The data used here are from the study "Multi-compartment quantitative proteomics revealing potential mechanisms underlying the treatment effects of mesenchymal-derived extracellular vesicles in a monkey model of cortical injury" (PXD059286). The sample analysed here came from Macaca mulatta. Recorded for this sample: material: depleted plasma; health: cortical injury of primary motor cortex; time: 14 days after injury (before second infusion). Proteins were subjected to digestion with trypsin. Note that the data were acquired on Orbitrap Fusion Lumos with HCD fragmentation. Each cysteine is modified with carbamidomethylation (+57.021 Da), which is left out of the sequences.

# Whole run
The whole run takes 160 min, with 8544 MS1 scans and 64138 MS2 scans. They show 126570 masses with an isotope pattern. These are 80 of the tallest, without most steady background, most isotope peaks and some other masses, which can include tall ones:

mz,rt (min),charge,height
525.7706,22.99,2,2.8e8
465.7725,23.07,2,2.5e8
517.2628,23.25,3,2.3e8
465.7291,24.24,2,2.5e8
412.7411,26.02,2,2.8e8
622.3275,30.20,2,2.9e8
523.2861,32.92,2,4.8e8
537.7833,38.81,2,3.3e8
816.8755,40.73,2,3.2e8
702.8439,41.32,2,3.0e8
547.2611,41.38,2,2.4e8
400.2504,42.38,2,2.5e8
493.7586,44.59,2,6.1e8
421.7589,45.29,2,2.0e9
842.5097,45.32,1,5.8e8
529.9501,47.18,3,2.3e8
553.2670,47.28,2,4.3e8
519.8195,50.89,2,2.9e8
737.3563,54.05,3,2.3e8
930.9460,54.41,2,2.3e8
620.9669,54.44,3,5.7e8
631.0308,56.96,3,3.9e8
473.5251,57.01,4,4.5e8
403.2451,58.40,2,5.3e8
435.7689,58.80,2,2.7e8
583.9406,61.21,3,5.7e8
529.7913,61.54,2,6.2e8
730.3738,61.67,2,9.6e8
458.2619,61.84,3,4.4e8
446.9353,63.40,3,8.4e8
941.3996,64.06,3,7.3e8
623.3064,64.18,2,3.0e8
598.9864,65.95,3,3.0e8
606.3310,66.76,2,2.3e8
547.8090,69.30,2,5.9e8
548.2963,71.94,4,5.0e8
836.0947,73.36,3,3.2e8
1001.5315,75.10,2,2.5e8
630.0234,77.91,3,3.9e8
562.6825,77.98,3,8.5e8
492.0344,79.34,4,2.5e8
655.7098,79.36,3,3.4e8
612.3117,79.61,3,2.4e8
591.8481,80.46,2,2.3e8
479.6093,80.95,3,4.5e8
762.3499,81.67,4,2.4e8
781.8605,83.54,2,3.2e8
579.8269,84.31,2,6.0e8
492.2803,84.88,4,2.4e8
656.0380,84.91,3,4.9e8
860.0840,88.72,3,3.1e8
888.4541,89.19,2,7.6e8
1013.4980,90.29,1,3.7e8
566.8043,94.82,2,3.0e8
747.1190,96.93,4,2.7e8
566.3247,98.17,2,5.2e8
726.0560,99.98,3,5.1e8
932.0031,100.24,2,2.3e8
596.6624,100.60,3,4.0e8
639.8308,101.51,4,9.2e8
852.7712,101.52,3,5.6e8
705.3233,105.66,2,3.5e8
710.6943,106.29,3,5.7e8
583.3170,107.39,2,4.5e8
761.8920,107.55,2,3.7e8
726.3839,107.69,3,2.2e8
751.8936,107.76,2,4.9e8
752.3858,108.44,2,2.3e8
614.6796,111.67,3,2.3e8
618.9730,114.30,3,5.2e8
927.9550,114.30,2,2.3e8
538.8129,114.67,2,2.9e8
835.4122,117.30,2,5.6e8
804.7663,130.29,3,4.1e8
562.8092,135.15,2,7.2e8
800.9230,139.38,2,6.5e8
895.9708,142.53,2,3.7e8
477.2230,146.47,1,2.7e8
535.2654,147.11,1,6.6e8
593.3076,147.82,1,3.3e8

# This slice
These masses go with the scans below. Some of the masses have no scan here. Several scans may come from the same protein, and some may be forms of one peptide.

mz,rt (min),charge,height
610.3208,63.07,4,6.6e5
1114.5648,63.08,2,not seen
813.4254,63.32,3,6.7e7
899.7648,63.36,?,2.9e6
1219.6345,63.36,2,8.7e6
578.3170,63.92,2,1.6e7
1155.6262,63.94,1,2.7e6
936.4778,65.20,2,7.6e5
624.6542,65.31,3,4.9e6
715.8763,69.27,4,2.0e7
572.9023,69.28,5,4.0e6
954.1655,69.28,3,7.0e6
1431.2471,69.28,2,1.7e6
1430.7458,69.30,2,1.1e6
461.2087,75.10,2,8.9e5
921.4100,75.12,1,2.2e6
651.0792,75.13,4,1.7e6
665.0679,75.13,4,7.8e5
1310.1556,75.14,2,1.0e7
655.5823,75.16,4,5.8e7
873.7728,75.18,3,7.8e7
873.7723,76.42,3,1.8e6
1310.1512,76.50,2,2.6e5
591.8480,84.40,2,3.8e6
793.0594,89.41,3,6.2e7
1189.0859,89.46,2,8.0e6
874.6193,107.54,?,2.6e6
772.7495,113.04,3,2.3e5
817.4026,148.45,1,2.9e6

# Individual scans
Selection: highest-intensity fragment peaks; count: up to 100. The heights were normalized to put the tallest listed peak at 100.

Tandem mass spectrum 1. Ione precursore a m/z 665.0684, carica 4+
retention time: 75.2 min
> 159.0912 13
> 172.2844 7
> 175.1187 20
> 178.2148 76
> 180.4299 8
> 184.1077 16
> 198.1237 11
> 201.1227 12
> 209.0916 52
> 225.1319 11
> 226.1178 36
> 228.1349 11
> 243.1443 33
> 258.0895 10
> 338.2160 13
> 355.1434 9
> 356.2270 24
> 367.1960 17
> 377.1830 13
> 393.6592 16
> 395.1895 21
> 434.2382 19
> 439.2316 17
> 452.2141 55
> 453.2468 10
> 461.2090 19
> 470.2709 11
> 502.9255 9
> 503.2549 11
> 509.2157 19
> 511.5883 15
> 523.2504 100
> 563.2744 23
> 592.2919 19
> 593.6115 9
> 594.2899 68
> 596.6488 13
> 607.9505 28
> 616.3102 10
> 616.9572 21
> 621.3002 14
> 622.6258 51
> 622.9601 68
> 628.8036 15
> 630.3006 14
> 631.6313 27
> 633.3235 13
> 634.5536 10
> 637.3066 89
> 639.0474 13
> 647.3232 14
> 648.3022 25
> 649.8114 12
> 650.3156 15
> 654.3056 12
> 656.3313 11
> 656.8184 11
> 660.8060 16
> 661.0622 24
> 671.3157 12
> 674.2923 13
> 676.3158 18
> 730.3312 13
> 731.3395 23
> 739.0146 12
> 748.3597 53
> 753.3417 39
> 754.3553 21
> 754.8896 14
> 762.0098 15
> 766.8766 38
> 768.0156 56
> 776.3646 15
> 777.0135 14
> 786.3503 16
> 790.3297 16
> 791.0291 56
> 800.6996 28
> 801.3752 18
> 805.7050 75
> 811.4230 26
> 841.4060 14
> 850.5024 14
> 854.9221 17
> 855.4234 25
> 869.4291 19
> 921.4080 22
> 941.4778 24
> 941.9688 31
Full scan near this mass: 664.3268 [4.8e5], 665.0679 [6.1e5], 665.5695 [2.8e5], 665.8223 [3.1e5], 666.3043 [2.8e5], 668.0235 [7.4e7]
Peptide call: NKLNYDPTIRPICLPCTEGTTR, carrying a calcium ion in place of two protons (+37.947 Da) at an undetermined site
ID confidence: high
Ions assigned: y1 at 175.1187, b2-H2O at 225.1319, b2-NH3 at 226.1178, b2 at 243.1443, b3-H2O at 338.2160, b3 at 356.2270, b6^2 at 393.6592, y4 at 434.2382, b4-NH3 at 453.2468, y8^2 at 461.2090, b4 at 470.2709, y5 at 563.2744, y15^3 at 592.2919, b5-NH3 at 616.3102, b5 at 633.3235, y11^2 at 654.3056, precursor-NH3^4 at 660.8060, precursor-NH3^4 iso1 at 661.0622, y19^3 at 768.0156, y20^3 at 805.7050, y8 at 921.4080

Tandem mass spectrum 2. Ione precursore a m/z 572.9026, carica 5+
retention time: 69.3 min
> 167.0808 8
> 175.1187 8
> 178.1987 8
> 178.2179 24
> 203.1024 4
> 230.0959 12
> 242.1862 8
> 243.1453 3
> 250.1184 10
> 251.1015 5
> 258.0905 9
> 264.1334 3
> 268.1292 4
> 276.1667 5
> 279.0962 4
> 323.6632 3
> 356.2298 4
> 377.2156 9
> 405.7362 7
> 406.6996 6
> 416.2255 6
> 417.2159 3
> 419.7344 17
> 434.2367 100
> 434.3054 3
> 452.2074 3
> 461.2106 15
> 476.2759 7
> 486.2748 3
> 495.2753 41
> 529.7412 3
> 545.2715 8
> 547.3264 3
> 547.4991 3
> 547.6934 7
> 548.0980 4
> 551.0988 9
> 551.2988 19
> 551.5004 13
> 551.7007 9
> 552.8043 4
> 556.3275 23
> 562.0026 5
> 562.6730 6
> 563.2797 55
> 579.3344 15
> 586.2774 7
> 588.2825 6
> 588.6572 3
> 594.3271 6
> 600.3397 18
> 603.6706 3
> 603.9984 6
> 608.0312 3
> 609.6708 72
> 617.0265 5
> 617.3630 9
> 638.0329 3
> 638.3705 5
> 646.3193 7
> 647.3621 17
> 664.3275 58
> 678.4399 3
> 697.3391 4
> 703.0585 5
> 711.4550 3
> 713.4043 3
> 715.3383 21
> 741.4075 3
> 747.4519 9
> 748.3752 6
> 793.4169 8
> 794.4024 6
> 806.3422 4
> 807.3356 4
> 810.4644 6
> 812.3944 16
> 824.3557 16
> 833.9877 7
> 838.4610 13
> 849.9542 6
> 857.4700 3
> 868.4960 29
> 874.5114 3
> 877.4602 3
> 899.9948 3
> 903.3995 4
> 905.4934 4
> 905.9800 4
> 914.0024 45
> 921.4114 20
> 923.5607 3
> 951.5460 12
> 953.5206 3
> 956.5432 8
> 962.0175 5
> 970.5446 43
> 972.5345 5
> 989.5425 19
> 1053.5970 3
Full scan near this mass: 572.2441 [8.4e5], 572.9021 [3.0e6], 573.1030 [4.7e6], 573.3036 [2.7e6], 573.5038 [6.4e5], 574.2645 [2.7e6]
Compared with scan 1, the neutral mass is about 203.23 Da heavier. The peaks in common include scan 1's y1, y4, y5, y8 and y8^2. Moved by the same mass, divided by the ion's charge: that scan's b6^2 to 495.2753 (b8^2 here).
Peptide call: LKNKLNYDPTIRPICLPCTEGTTR
ID confidence: very high
Ions assigned: y1 at 175.1187, internal TT at 203.1024, internal PC-CO at 230.0959, b2 at 242.1862, internal KN at 243.1453, internal YD-CO at 251.1015, internal PC at 258.0905, y2 at 276.1667, internal YD at 279.0962, y6-H2O^2 at 323.6632, b3 at 356.2298, y3 at 377.2156, y4-H2O at 416.2255, y4 at 434.2367, y8-H2O^2 at 452.2074, y8^2 at 461.2106, b8^2 at 495.2753, y5-H2O at 545.2715, b14^3 at 556.3275, y5 at 563.2797, b10^2 at 594.3271, b15^3 at 609.6708, y6-H2O at 646.3193, b16^3 at 647.3621, y6 at 664.3275, b6 at 711.4550, y7-H2O at 806.3422, y7-NH3 at 807.3356, y7 at 824.3557, b14^2 at 833.9877, b7 at 874.5114, y8-H2O at 903.3995, b15-NH3^2 at 905.4934, b15^2 at 914.0024, y8 at 921.4114, b16^2 at 970.5446, b8 at 989.5425

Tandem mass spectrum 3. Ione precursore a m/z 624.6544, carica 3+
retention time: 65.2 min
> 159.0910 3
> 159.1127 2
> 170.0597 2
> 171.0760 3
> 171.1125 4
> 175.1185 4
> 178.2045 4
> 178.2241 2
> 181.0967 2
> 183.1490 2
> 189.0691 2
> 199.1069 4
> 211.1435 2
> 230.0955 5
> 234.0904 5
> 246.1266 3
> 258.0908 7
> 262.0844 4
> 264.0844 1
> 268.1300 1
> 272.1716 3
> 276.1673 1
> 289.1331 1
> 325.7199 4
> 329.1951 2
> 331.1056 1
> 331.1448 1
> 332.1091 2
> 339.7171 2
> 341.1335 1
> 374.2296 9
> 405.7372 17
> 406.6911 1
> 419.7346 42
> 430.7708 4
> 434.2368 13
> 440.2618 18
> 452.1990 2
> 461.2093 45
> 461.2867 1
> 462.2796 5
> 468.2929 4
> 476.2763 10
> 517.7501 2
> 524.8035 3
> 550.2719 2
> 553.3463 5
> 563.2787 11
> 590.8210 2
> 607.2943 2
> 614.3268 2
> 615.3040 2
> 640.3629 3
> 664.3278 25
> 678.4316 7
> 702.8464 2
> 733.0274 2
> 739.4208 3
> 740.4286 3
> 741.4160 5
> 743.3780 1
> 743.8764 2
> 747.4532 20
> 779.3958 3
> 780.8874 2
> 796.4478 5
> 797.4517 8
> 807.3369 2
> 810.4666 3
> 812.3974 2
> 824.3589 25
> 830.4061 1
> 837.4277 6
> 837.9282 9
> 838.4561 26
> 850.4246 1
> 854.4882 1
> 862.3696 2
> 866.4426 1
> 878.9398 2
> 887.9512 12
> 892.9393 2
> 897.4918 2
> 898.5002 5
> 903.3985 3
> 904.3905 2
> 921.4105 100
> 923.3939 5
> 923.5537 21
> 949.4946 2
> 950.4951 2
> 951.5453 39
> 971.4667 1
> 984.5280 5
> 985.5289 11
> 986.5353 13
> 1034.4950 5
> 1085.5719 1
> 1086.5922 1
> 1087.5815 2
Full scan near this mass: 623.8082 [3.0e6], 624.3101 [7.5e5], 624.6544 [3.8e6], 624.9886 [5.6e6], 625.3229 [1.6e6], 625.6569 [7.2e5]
Compared with scan 2, the neutral mass is about 988.54 Da lighter. Shared peaks include that scan's y1, y2, y4, y5, y6, y7, y8 and y8^2. Shifted by that mass, divided by the ion's charge: that scan's b14^2 to 339.7171 (b6^2 here), b15^2 to 419.7346 (b7^2 here), b16^2 to 476.2763 (b8^2 here).
Peptide call: PTIRPICLPCTEGTTR
ID confidence: very high
Ions assigned: a2 at 171.1125, y1 at 175.1185, b2-H2O at 181.0967, internal PI-CO at 183.1490, b2 at 199.1069, internal PI at 211.1435, internal PC-CO at 230.0955, internal CT-CO at 234.0904, internal PC at 258.0908, internal CT at 262.0844, y2 at 276.1673, b6^2 at 339.7171, b7^2 at 419.7346, y4 at 434.2368, y8-H2O^2 at 452.1990, y8^2 at 461.2093, b4 at 468.2929, b8^2 at 476.2763, y9^2 at 517.7501, b9^2 at 524.8035, y5 at 563.2787, y6 at 664.3278, b6 at 678.4316, y13^2 at 780.8874, y7-NH3 at 807.3369, a7 at 810.4666, y7 at 824.3589, y14^2 at 837.4277, y14^2 iso1 at 837.9282, b7 at 838.4561, y15-H2O^2 at 878.9398, y15^2 at 887.9512, y8-H2O at 903.3985, y8-NH3 at 904.3905, y8 at 921.4105, a8 at 923.5537, b8 at 951.5453, y9 at 1034.4950

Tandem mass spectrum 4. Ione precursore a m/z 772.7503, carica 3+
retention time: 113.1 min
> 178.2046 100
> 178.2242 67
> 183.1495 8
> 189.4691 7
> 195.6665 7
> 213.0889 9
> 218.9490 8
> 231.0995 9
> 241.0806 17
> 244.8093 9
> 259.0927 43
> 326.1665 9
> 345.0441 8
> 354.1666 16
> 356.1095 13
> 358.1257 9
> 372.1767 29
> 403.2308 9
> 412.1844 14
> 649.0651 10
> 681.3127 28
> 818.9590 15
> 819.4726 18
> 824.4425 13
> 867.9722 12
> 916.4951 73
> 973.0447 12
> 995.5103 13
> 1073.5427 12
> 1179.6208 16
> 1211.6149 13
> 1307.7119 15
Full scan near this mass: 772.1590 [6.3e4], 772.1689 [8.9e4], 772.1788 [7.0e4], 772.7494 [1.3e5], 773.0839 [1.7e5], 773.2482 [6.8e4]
Peptide call: EELLPAQDIKALFVSEEEKK
ID confidence: high
Ions assigned: a2 at 231.0995, b2-H2O at 241.0806, b2 at 259.0927, b3-H2O at 354.1666, b3 at 372.1767, internal PAQD at 412.1844, b15-H2O^2 at 818.9590, y15^2 at 867.9722, y16^2 at 916.4951, y17^2 at 973.0447, y8 at 995.5103, y10 at 1179.6208, y11 at 1307.7119

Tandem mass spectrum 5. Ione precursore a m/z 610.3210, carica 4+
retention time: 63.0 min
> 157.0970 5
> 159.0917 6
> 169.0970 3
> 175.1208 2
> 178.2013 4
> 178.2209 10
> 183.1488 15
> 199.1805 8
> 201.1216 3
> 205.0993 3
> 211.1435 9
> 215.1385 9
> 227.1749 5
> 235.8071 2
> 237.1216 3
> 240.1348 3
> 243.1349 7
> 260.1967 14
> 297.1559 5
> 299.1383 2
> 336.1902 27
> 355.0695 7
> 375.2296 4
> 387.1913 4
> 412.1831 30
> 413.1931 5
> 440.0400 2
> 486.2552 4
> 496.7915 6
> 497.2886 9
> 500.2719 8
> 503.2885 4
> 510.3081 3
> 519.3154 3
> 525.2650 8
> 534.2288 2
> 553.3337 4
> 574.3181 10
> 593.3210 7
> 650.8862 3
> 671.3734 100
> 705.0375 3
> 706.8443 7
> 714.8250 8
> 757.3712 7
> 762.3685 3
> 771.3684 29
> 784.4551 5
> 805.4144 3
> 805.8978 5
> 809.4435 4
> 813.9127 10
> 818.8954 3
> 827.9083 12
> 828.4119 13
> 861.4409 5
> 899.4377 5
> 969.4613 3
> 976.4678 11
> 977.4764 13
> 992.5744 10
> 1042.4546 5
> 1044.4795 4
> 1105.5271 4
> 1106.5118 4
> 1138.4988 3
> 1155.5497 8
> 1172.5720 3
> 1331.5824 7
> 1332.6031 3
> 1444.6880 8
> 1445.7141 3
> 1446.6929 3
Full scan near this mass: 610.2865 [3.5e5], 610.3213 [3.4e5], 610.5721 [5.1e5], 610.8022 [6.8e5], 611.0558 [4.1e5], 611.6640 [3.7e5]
Peptide call: LPPTTTCQQQKEELLPAQDIK
ID confidence: very high
Ions assigned: internal PA at 169.0970, a2 at 183.1488, internal LL-CO at 199.1805, b2 at 211.1435, internal LL at 227.1749, y4-H2O^2 at 243.1349, y2 at 260.1967, internal PAQ at 297.1559, y6^2 at 336.1902, y3 at 375.2296, internal PAQD at 412.1831, y4-NH3 at 486.2552, internal KEEL at 500.2719, y4 at 503.2885, internal PAQDI at 525.2650, y5 at 574.3181, b6-H2O at 593.3210, y6 at 671.3734, b12^2 at 706.8443, b13-H2O^2 at 762.3685, b7 at 771.3684, y7 at 784.4551, b14-H2O^2 at 818.8954, b14^2 at 827.9083, b14^2 iso1 at 828.4119, b8 at 899.4377, b10 at 1155.5497

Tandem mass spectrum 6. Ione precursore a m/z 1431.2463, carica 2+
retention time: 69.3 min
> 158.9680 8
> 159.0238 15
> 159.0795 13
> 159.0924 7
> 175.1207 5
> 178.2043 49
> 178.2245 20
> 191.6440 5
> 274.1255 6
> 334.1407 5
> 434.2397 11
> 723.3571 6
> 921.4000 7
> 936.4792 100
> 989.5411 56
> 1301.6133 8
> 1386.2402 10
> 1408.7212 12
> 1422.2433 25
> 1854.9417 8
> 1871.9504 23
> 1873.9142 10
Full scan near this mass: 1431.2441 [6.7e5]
Peptide call: LKNKLNYDPTIRPICLPCTEGTTR selected as M+1
ID confidence: low
Ions assigned: y1 at 175.1207, y4 at 434.2397, y8 at 921.4000, y16^2 at 936.4792, b8 at 989.5411, precursor-NH3^2 at 1422.2433, y16-NH3 at 1854.9417, y16 at 1871.9504

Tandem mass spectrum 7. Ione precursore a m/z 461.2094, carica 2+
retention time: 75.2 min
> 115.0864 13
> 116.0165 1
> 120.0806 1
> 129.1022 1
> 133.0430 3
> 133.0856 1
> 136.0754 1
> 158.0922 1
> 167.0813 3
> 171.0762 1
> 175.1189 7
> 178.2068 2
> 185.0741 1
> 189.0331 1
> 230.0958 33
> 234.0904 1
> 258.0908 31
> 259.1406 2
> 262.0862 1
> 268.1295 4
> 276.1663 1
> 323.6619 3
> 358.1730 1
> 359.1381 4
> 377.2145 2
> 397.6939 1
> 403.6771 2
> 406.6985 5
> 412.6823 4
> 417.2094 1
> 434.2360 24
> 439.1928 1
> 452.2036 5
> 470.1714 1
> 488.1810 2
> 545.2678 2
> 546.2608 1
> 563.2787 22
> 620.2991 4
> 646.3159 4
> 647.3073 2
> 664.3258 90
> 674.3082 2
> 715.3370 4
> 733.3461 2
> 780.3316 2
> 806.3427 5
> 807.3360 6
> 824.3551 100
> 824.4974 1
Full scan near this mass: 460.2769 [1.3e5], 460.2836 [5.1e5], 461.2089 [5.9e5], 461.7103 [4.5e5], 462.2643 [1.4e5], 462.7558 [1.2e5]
Against scan 3, this peptide measures about 950.54 Da lighter. Shared peaks include that scan's y1, y2, y4, y5, y6 and y7. Moved by the same mass, divided by the ion's charge: that scan's y15^2 to 412.6823 (y7^2 here).
Peptide call: PCTEGTTR
ID confidence: very high
Ions assigned: Imm-C(cam) at 133.0430, y1-NH3 at 158.0922, y1 at 175.1189, a2 at 230.0958, internal CT-CO at 234.0904, b2 at 258.0908, y2-NH3 at 259.1406, internal CT at 262.0862, y2 at 276.1663, y6-H2O^2 at 323.6619, b3 at 359.1381, y3 at 377.2145, y7-H2O^2 at 403.6771, y7^2 at 412.6823, y4-NH3 at 417.2094, y4 at 434.2360, precursor-H2O^2 at 452.2036, b4-H2O at 470.1714, b4 at 488.1810, y5-H2O at 545.2678, y5 at 563.2787, y6-H2O at 646.3159, y6 at 664.3258, y7-H2O at 806.3427, y7-NH3 at 807.3360, y7 at 824.3551

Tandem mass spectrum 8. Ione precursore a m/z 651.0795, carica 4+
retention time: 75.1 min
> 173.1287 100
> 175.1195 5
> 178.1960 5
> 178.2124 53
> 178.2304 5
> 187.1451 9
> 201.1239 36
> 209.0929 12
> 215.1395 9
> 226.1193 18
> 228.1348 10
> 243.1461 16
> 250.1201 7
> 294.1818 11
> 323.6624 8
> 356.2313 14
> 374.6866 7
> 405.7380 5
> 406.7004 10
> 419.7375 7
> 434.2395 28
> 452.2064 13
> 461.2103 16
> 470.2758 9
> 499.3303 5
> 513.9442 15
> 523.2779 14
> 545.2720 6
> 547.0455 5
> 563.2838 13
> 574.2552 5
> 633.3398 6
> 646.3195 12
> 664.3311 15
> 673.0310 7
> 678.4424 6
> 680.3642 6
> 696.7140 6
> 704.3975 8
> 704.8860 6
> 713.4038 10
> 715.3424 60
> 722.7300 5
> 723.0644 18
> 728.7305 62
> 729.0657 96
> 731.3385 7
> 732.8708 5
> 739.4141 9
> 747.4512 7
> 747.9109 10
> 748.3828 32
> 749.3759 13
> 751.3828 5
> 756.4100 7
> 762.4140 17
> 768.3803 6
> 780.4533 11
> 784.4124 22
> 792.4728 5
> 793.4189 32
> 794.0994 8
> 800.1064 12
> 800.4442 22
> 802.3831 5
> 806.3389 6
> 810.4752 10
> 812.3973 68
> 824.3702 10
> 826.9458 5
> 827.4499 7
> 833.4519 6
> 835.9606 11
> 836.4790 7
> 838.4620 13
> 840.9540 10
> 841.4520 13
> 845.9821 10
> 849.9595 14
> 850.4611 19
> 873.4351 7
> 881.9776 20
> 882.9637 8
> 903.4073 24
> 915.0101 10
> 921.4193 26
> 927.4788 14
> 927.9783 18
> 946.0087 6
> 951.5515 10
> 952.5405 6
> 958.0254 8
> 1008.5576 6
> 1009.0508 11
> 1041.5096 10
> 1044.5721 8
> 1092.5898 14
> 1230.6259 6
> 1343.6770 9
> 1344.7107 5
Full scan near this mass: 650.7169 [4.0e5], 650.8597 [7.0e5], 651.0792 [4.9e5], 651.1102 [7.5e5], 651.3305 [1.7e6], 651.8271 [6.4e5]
Peptide call: unknown

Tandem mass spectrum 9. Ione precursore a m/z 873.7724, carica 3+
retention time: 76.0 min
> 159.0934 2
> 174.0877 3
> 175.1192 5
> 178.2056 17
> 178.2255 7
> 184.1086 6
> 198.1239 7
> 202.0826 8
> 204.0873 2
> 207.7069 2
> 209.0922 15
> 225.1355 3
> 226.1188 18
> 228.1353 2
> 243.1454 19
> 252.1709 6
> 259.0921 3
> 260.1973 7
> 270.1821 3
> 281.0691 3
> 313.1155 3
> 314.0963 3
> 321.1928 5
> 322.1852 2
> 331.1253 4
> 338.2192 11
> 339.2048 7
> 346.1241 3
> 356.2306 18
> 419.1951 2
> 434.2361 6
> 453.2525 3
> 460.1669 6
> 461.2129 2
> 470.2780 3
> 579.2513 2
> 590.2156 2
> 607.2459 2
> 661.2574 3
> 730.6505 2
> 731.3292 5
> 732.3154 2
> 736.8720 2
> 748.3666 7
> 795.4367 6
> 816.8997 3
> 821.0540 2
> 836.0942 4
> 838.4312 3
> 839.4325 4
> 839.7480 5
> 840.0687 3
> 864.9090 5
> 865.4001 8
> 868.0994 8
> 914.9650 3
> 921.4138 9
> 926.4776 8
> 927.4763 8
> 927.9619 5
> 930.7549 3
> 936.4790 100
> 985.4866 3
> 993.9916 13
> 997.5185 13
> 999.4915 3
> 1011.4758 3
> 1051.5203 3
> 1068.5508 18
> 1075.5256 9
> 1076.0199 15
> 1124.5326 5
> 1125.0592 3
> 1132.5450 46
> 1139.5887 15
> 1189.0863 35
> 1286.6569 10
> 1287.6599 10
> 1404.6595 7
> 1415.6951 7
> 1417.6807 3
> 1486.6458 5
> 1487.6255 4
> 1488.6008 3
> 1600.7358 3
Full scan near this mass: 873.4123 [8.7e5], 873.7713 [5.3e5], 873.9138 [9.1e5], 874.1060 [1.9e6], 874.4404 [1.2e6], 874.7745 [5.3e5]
Against scan 1, this peptide measures about 37.95 Da lighter. The peaks in common include that scan's b2, b3, b4, y1, y4, y8 and y8^2.
Peptide call: NKLNYDPTIRPICLPCTEGTTR
ID confidence: high
Ions assigned: y1 at 175.1192, b2-H2O at 225.1355, b2-NH3 at 226.1188, internal LN at 228.1353, b2 at 243.1454, b3-H2O at 338.2192, b3-NH3 at 339.2048, b3 at 356.2306, y4 at 434.2361, y8^2 at 461.2129, b4 at 470.2780, b6 at 748.3666, precursor-NH3^3 at 868.0994, y8 at 921.4138, y16-H2O^2 at 927.4763, y16-NH3^2 at 927.9619, y16^2 at 936.4790, y17-NH3^2 at 985.4866, y17^2 at 993.9916, y18^2 at 1075.5256, y18^2 iso1 at 1076.0199, y19^2 at 1132.5450, y20^2 at 1189.0863, y12 at 1404.6595

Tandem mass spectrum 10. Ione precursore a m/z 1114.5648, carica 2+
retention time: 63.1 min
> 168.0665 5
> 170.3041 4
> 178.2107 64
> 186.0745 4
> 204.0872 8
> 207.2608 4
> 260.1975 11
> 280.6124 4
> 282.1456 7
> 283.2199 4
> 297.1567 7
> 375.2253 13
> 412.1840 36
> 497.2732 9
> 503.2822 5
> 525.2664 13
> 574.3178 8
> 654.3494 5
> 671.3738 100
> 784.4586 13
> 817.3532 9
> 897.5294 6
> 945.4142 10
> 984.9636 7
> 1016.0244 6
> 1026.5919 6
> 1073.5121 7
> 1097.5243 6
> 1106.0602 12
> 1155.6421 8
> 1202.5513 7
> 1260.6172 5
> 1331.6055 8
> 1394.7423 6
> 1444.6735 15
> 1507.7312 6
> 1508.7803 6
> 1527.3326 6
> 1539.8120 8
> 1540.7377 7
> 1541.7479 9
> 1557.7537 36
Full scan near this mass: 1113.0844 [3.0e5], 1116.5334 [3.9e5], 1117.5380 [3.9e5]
Against scan 5, the neutral mass is about 210.14 Da lighter. Shared peaks include scan 5's y2, y3, y4, y5, y6 and y7. Shifted by that mass: scan 5's b10 to 945.4142 (b8 here).
Peptide call: PTTTCQQQKEELLPAQDIK
ID confidence: very high
Ions assigned: y2 at 260.1975, b3-H2O at 282.1456, internal PAQ at 297.1567, y3 at 375.2253, internal PAQD at 412.1840, y4 at 503.2822, internal PAQDI at 525.2664, y5 at 574.3178, y6-NH3 at 654.3494, y6 at 671.3738, y7 at 784.4586, b7 at 817.3532, y8 at 897.5294, b8 at 945.4142, b17^2 at 984.9636, y9 at 1026.5919, b9 at 1073.5121, precursor-NH3^2 at 1106.0602, y10 at 1155.6421, b10 at 1202.5513, b11 at 1331.6055, y12-NH3 at 1394.7423, b12 at 1444.6735, y13 at 1539.8120, b13-NH3 at 1540.7377, b13-NH3 iso1 at 1541.7479, b13 at 1557.7537

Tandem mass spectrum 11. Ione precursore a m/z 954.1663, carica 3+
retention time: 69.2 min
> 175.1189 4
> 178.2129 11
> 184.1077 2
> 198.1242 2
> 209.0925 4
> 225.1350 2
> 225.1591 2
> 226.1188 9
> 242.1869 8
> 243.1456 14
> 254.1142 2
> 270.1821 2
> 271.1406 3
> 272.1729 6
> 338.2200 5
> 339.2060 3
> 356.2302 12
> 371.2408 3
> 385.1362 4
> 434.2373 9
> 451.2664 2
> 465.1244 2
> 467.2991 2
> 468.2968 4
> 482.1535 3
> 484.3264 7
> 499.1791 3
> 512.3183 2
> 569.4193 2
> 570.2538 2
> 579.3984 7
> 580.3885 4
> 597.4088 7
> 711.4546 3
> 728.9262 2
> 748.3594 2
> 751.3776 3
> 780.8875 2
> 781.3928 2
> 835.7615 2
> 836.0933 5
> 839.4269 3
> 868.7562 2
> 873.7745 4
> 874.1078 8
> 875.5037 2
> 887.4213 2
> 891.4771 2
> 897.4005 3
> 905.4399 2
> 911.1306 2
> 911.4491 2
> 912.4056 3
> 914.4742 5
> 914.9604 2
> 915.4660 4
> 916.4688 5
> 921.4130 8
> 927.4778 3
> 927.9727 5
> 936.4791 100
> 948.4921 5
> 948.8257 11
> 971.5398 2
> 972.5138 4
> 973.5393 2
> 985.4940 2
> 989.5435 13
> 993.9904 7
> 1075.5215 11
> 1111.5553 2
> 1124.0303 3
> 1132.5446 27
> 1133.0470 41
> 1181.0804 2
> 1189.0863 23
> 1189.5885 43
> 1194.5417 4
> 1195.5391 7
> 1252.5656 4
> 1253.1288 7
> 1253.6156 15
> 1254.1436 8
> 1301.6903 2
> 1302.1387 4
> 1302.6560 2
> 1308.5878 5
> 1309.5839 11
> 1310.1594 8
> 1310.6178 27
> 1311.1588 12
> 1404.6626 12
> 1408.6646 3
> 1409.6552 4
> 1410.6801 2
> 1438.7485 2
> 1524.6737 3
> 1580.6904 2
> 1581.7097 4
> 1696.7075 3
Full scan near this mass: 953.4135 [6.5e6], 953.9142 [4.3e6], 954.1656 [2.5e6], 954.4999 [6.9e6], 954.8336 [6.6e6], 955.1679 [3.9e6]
The same neutral mass as scan 2, in a different charge state and at about the same time. The peaks in common include that scan's b2, b3, b6, b8, y1, y4 and y8.
Peptide call: LKNKLNYDPTIRPICLPCTEGTTR
ID confidence: very high
Ions assigned: y1 at 175.1189, b2-NH3 at 225.1591, b2 at 242.1869, internal KN at 243.1456, b3-H2O at 338.2200, b3-NH3 at 339.2060, b3 at 356.2302, internal KNK at 371.2408, y4 at 434.2373, b4-NH3 at 467.2991, internal PTIR at 468.2968, b4 at 484.3264, b5-H2O at 579.3984, b5-NH3 at 580.3885, b5 at 597.4088, b6 at 711.4546, b12^2 at 728.9262, y13^2 at 780.8875, y13^2 iso1 at 781.3928, y21^3 at 835.7615, y21^3 iso1 at 836.0933, y22^3 at 873.7745, y22^3 iso1 at 874.1078, y23^3 at 916.4688, y8 at 921.4130, y16-H2O^2 at 927.4778, y16-NH3^2 at 927.9727, y16^2 at 936.4791, precursor-NH3^3 at 948.4921, precursor-NH3^3 iso1 at 948.8257, b8-H2O at 971.5398, b8-NH3 at 972.5138, b8 at 989.5435, y17^2 at 993.9904, y18^2 at 1075.5215, y19-NH3^2 at 1124.0303, y19^2 at 1132.5446, y19^2 iso1 at 1133.0470, y20^2 at 1189.0863, y20^2 iso1 at 1189.5885, y21^2 at 1253.1288, y22^2 at 1310.1594, y12 at 1404.6626
Likely interfering peptide: NPDGDVGGPWCYTTNPR (2+, m/z 953.41): y2 at 272.1729, b5 at 499.1791, y6 at 751.3776, y9 at 1194.5417, y11 at 1308.5878

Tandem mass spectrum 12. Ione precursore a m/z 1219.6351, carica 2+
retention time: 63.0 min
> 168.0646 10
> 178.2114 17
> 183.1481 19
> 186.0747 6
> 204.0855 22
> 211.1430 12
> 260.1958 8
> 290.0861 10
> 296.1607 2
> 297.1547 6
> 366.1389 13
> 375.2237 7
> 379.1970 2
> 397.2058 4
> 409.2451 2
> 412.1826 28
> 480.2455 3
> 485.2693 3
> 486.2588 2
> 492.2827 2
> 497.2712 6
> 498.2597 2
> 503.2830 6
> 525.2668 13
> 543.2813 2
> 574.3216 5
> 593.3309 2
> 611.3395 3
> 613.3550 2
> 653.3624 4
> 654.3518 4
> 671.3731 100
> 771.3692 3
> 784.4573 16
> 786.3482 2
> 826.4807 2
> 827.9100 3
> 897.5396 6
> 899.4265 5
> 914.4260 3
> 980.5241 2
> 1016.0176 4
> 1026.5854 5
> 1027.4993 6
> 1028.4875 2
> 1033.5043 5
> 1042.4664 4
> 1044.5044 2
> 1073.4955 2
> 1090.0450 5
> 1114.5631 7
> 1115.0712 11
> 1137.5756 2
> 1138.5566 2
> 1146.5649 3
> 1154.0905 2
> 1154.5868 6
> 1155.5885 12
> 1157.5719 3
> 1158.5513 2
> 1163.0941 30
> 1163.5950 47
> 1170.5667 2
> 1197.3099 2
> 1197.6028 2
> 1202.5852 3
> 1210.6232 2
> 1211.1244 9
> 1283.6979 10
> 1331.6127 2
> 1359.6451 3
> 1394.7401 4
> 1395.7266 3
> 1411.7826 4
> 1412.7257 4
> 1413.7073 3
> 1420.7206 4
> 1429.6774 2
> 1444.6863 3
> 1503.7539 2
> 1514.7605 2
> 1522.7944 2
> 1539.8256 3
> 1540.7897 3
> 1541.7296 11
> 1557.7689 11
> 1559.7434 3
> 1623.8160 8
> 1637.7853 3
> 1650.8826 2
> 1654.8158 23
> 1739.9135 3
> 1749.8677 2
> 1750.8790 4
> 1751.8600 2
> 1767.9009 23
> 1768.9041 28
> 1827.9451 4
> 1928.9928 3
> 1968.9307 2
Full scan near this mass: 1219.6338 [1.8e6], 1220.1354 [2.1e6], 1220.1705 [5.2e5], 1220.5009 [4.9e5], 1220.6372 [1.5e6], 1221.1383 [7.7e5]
The same neutral mass as scan 5, in a different charge state and at about the same time. The peaks in common include scan 5's b8, b14^2, y2, y3, y4, y5, y6 and y7.
Peptide call: LPPTTTCQQQKEELLPAQDIK
ID confidence: very high
Ions assigned: a2 at 183.1481, b2 at 211.1430, y2 at 260.1958, internal PPT at 296.1607, internal PAQ at 297.1547, y3 at 375.2237, internal PPTT at 397.2058, b4 at 409.2451, internal PAQD at 412.1826, y4-H2O at 485.2693, y4-NH3 at 486.2588, b5-H2O at 492.2827, internal PPTTT at 498.2597, y4 at 503.2830, internal PAQDI at 525.2668, y5 at 574.3216, b6-H2O at 593.3309, b6 at 611.3395, y6-H2O at 653.3624, y6-NH3 at 654.3518, y6 at 671.3731, b7 at 771.3692, y7 at 784.4573, b14^2 at 827.9100, y8 at 897.5396, b8 at 899.4265, y9 at 1026.5854, b9 at 1027.4993, b19^2 at 1090.0450, y19^2 at 1114.5631, y19^2 iso1 at 1115.0712, b20-H2O^2 at 1137.5756, b20^2 at 1146.5649, y20-H2O^2 at 1154.0905, y20-NH3^2 at 1154.5868, y20^2 at 1163.0941, y20^2 iso1 at 1163.5950, precursor-H2O^2 at 1210.6232, precursor-NH3^2 at 1211.1244, y12-NH3 at 1394.7401, y12 at 1411.7826, y13-NH3 at 1522.7944, y13 at 1539.8256, b13 at 1541.7296, b14-NH3 at 1637.7853, y14-NH3 at 1650.8826, b14 at 1654.8158, b15-H2O at 1749.8677, b15-NH3 at 1750.8790, b15 at 1767.9009, b15 iso1 at 1768.9041, y15 at 1827.9451, y16 at 1928.9928

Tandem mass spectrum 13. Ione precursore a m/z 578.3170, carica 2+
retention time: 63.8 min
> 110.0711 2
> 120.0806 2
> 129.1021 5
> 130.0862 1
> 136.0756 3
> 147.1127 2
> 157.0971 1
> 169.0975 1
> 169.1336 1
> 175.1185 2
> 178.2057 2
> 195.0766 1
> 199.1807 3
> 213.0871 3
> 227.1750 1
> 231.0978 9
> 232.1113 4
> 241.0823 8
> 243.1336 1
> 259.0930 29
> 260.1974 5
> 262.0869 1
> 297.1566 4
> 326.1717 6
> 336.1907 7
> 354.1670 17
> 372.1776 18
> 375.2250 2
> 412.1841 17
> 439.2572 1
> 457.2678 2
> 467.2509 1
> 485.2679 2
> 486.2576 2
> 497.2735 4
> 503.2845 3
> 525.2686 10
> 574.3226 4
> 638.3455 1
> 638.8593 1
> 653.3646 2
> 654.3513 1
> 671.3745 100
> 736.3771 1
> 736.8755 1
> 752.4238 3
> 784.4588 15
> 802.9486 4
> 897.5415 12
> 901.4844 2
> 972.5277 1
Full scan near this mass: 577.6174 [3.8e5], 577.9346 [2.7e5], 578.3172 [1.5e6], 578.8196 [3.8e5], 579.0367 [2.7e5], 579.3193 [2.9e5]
Relative to scan 10, this peptide measures about 1072.50 Da lighter. Recurring here: that scan's y2, y3, y4, y5, y6, y7 and y8. Moved by the same mass: that scan's b12 to 372.1776 (b3 here).
Peptide call: EELLPAQDIK
ID confidence: very high
Ions assigned: y1-H2O at 129.1021, y1-NH3 at 130.0862, y1 at 147.1127, internal PA at 169.0975, internal LL-CO at 199.1807, internal LL at 227.1750, a2 at 231.0978, b2-H2O at 241.0823, internal EL at 243.1336, b2 at 259.0930, y2 at 260.1974, internal PAQ at 297.1566, y6^2 at 336.1907, b3-H2O at 354.1670, b3 at 372.1776, y3 at 375.2250, internal PAQD at 412.1841, b4-H2O at 467.2509, y4-NH3 at 486.2576, y4 at 503.2845, internal PAQDI at 525.2686, y5 at 574.3226, y6-H2O at 653.3646, y6-NH3 at 654.3513, y6 at 671.3745, y7 at 784.4588, y8 at 897.5415

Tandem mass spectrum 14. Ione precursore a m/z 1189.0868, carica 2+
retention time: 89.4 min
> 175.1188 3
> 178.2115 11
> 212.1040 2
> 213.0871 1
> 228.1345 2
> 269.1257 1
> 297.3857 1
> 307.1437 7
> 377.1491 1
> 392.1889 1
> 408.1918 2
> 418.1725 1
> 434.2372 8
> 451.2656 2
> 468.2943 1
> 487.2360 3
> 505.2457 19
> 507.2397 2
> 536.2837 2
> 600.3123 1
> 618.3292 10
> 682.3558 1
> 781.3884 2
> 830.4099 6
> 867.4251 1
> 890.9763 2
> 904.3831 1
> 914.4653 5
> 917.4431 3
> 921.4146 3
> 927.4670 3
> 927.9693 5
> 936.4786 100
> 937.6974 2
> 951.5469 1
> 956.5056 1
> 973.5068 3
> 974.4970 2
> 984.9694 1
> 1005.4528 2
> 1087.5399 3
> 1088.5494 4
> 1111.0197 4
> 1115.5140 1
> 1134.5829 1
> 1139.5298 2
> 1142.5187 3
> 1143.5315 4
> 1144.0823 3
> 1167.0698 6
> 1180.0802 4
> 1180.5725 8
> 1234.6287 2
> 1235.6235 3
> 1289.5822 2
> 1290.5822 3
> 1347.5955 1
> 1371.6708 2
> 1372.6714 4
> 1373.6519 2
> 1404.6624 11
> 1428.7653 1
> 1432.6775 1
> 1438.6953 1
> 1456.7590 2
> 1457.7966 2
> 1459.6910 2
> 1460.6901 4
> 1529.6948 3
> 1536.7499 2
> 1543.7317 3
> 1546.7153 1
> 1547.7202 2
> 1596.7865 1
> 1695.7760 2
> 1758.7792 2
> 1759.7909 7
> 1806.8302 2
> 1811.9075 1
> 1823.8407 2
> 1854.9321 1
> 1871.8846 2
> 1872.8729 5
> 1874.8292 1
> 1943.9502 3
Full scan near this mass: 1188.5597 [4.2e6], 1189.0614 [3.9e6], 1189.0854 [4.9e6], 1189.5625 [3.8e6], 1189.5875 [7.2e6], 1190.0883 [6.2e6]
Against scan 9, this peptide measures about 242.14 Da lighter. The peaks in common include scan 9's y1, y4, y8, y12 and y16^2. Moved by the same mass: scan 9's b4 to 228.1345 (b2 here).
Peptide call: LNYDPTIRPICLPCTEGTTR
ID confidence: high
Ions assigned: y1 at 175.1188, internal DP at 213.0871, b2 at 228.1345, y4 at 434.2372, internal PTIR at 468.2943, y8-NH3 at 904.3831, y8 at 921.4146, y16-H2O^2 at 927.4670, y16-NH3^2 at 927.9693, y16^2 at 936.4786, b8 at 973.5068, precursor-H2O^2 at 1180.0802, precursor-NH3^2 at 1180.5725, y11-H2O at 1289.5822, y11-NH3 at 1290.5822, y12 at 1404.6624, a12 at 1428.7653, b12 at 1456.7590, y13-NH3 at 1543.7317, y16-NH3 at 1854.9321, b16 at 1943.9502
Likely interfering peptide: VGPNSVQCYHFGLSPDLPTCK (2+, m/z 1188.56): y2 at 307.1437, y3 at 408.1918, y4 at 505.2457, y5 at 618.3292, b7 at 682.3558, y7 at 830.4099, y8 at 917.4431, b9 at 1005.4528, y10 at 1087.5399, y12 at 1371.6708, b14 at 1546.7153, b17 at 1871.8846

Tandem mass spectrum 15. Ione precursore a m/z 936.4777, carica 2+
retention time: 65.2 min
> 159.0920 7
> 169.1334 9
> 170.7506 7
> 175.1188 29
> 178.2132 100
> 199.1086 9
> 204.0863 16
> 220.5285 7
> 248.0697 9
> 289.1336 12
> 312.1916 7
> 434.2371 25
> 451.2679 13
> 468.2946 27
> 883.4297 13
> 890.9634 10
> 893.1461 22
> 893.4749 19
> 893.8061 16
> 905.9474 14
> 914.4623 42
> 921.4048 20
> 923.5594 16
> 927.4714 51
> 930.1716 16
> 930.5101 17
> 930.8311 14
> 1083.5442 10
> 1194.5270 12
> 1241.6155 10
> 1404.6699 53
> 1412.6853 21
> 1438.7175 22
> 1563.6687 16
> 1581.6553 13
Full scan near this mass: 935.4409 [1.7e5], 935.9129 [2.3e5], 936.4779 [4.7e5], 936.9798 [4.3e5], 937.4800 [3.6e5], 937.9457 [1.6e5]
The same neutral mass as scan 3, in a different charge state and at about the same time. The peaks in common include scan 3's b2, b4, y1, y4 and y8.
Peptide call: PTIRPICLPCTEGTTR
ID confidence: high
Ions assigned: y1 at 175.1188, b2 at 199.1086, b3 at 312.1916, y4 at 434.2371, b4-NH3 at 451.2679, b4 at 468.2946, y8 at 921.4048, precursor-H2O^2 at 927.4714, y10 at 1194.5270, y12 at 1404.6699, b12 at 1438.7175

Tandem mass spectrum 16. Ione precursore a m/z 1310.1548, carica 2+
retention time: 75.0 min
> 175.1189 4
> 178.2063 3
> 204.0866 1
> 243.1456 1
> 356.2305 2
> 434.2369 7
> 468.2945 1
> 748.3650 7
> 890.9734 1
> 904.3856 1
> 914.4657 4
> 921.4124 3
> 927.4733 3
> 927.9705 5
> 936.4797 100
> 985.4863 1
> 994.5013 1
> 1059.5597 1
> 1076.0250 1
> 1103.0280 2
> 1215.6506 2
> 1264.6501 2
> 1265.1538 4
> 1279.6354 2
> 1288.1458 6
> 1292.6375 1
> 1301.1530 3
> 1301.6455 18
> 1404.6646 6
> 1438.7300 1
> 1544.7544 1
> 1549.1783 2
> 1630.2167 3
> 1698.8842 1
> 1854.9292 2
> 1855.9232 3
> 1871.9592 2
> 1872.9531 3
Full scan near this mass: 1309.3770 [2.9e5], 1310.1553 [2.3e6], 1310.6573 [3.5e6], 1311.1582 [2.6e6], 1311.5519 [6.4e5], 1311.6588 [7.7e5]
Same neutral mass as scan 9, in a different charge state. The peaks in common include scan 9's b2, b3, b6, y1, y4, y8, y12 and y16^2.
Peptide call: NKLNYDPTIRPICLPCTEGTTR
ID confidence: high
Ions assigned: y1 at 175.1189, b2 at 243.1456, b3 at 356.2305, y4 at 434.2369, internal PTIR at 468.2945, b6 at 748.3650, y8-NH3 at 904.3856, y8 at 921.4124, y16-H2O^2 at 927.4733, y16-NH3^2 at 927.9705, y16^2 at 936.4797, y17-NH3^2 at 985.4863, b9 at 1059.5597, b10 at 1215.6506, precursor-H2O^2 at 1301.1530, precursor-NH3^2 at 1301.6455, y12 at 1404.6646, y16-NH3 at 1854.9292, y16-NH3 iso1 at 1855.9232, y16 at 1871.9592, y16 iso1 at 1872.9531

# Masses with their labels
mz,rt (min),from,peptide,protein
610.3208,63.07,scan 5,LPPTTTCQQQKEELLPAQDIK,Complement C2 (F6YJW2)
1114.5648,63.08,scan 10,PTTTCQQQKEELLPAQDIK,Complement C2 (F6YJW2)
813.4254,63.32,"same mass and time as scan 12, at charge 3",LPPTTTCQQQKEELLPAQDIK,Complement C2 (F6YJW2)
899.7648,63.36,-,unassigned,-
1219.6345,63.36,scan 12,LPPTTTCQQQKEELLPAQDIK,Complement C2 (F6YJW2)
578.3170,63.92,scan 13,EELLPAQDIK,Complement C2 (F6YJW2)
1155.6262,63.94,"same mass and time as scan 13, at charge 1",EELLPAQDIK,Complement C2 (F6YJW2)
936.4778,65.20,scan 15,PTIRPICLPCTEGTTR,Complement C2 (F6YJW2)
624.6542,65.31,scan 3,PTIRPICLPCTEGTTR,Complement C2 (F6YJW2)
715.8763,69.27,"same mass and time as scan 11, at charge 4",LKNKLNYDPTIRPICLPCTEGTTR,Complement C2 (F6YJW2)
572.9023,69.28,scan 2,LKNKLNYDPTIRPICLPCTEGTTR,Complement C2 (F6YJW2)
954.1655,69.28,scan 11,LKNKLNYDPTIRPICLPCTEGTTR,Complement C2 (F6YJW2)
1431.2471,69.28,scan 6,LKNKLNYDPTIRPICLPCTEGTTR selected as M+1 (uncertain),"Complement C2 (F6YJW2), if the peptide is right"
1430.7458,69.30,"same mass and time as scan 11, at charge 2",LKNKLNYDPTIRPICLPCTEGTTR,Complement C2 (F6YJW2)
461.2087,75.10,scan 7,PCTEGTTR,Complement C2 (F6YJW2)
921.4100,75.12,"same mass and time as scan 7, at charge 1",PCTEGTTR,Complement C2 (F6YJW2)
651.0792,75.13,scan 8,unassigned,-
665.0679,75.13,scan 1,"NKLNYDPTIRPICLPCTEGTTR, carrying a calcium ion in place of two protons (+37.947 Da) at an undetermined site",Complement C2 (F6YJW2)
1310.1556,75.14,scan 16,NKLNYDPTIRPICLPCTEGTTR,Complement C2 (F6YJW2)
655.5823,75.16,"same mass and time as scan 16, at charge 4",NKLNYDPTIRPICLPCTEGTTR,Complement C2 (F6YJW2)
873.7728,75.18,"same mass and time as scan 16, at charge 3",NKLNYDPTIRPICLPCTEGTTR,Complement C2 (F6YJW2)
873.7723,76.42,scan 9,NKLNYDPTIRPICLPCTEGTTR,Complement C2 (F6YJW2)
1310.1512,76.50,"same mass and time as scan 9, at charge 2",NKLNYDPTIRPICLPCTEGTTR,Complement C2 (F6YJW2)
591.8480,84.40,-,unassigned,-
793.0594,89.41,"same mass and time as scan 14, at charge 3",LNYDPTIRPICLPCTEGTTR,Complement C2 (F6YJW2)
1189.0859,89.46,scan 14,LNYDPTIRPICLPCTEGTTR,Complement C2 (F6YJW2)
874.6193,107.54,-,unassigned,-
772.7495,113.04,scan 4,EELLPAQDIKALFVSEEEKK,Complement C2 (F6YJW2)
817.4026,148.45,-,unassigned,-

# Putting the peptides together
- Scans 1, 2, 3, 4, 5, 7, 9, 10, 11, 12, 13, 14, 15 and 16: 9 peptides of Complement C2 (C2, F6YJW2). These scans cover residues 1083-1106 and 1110-1140 of its 1265 residues. Scan 6 may belong here too.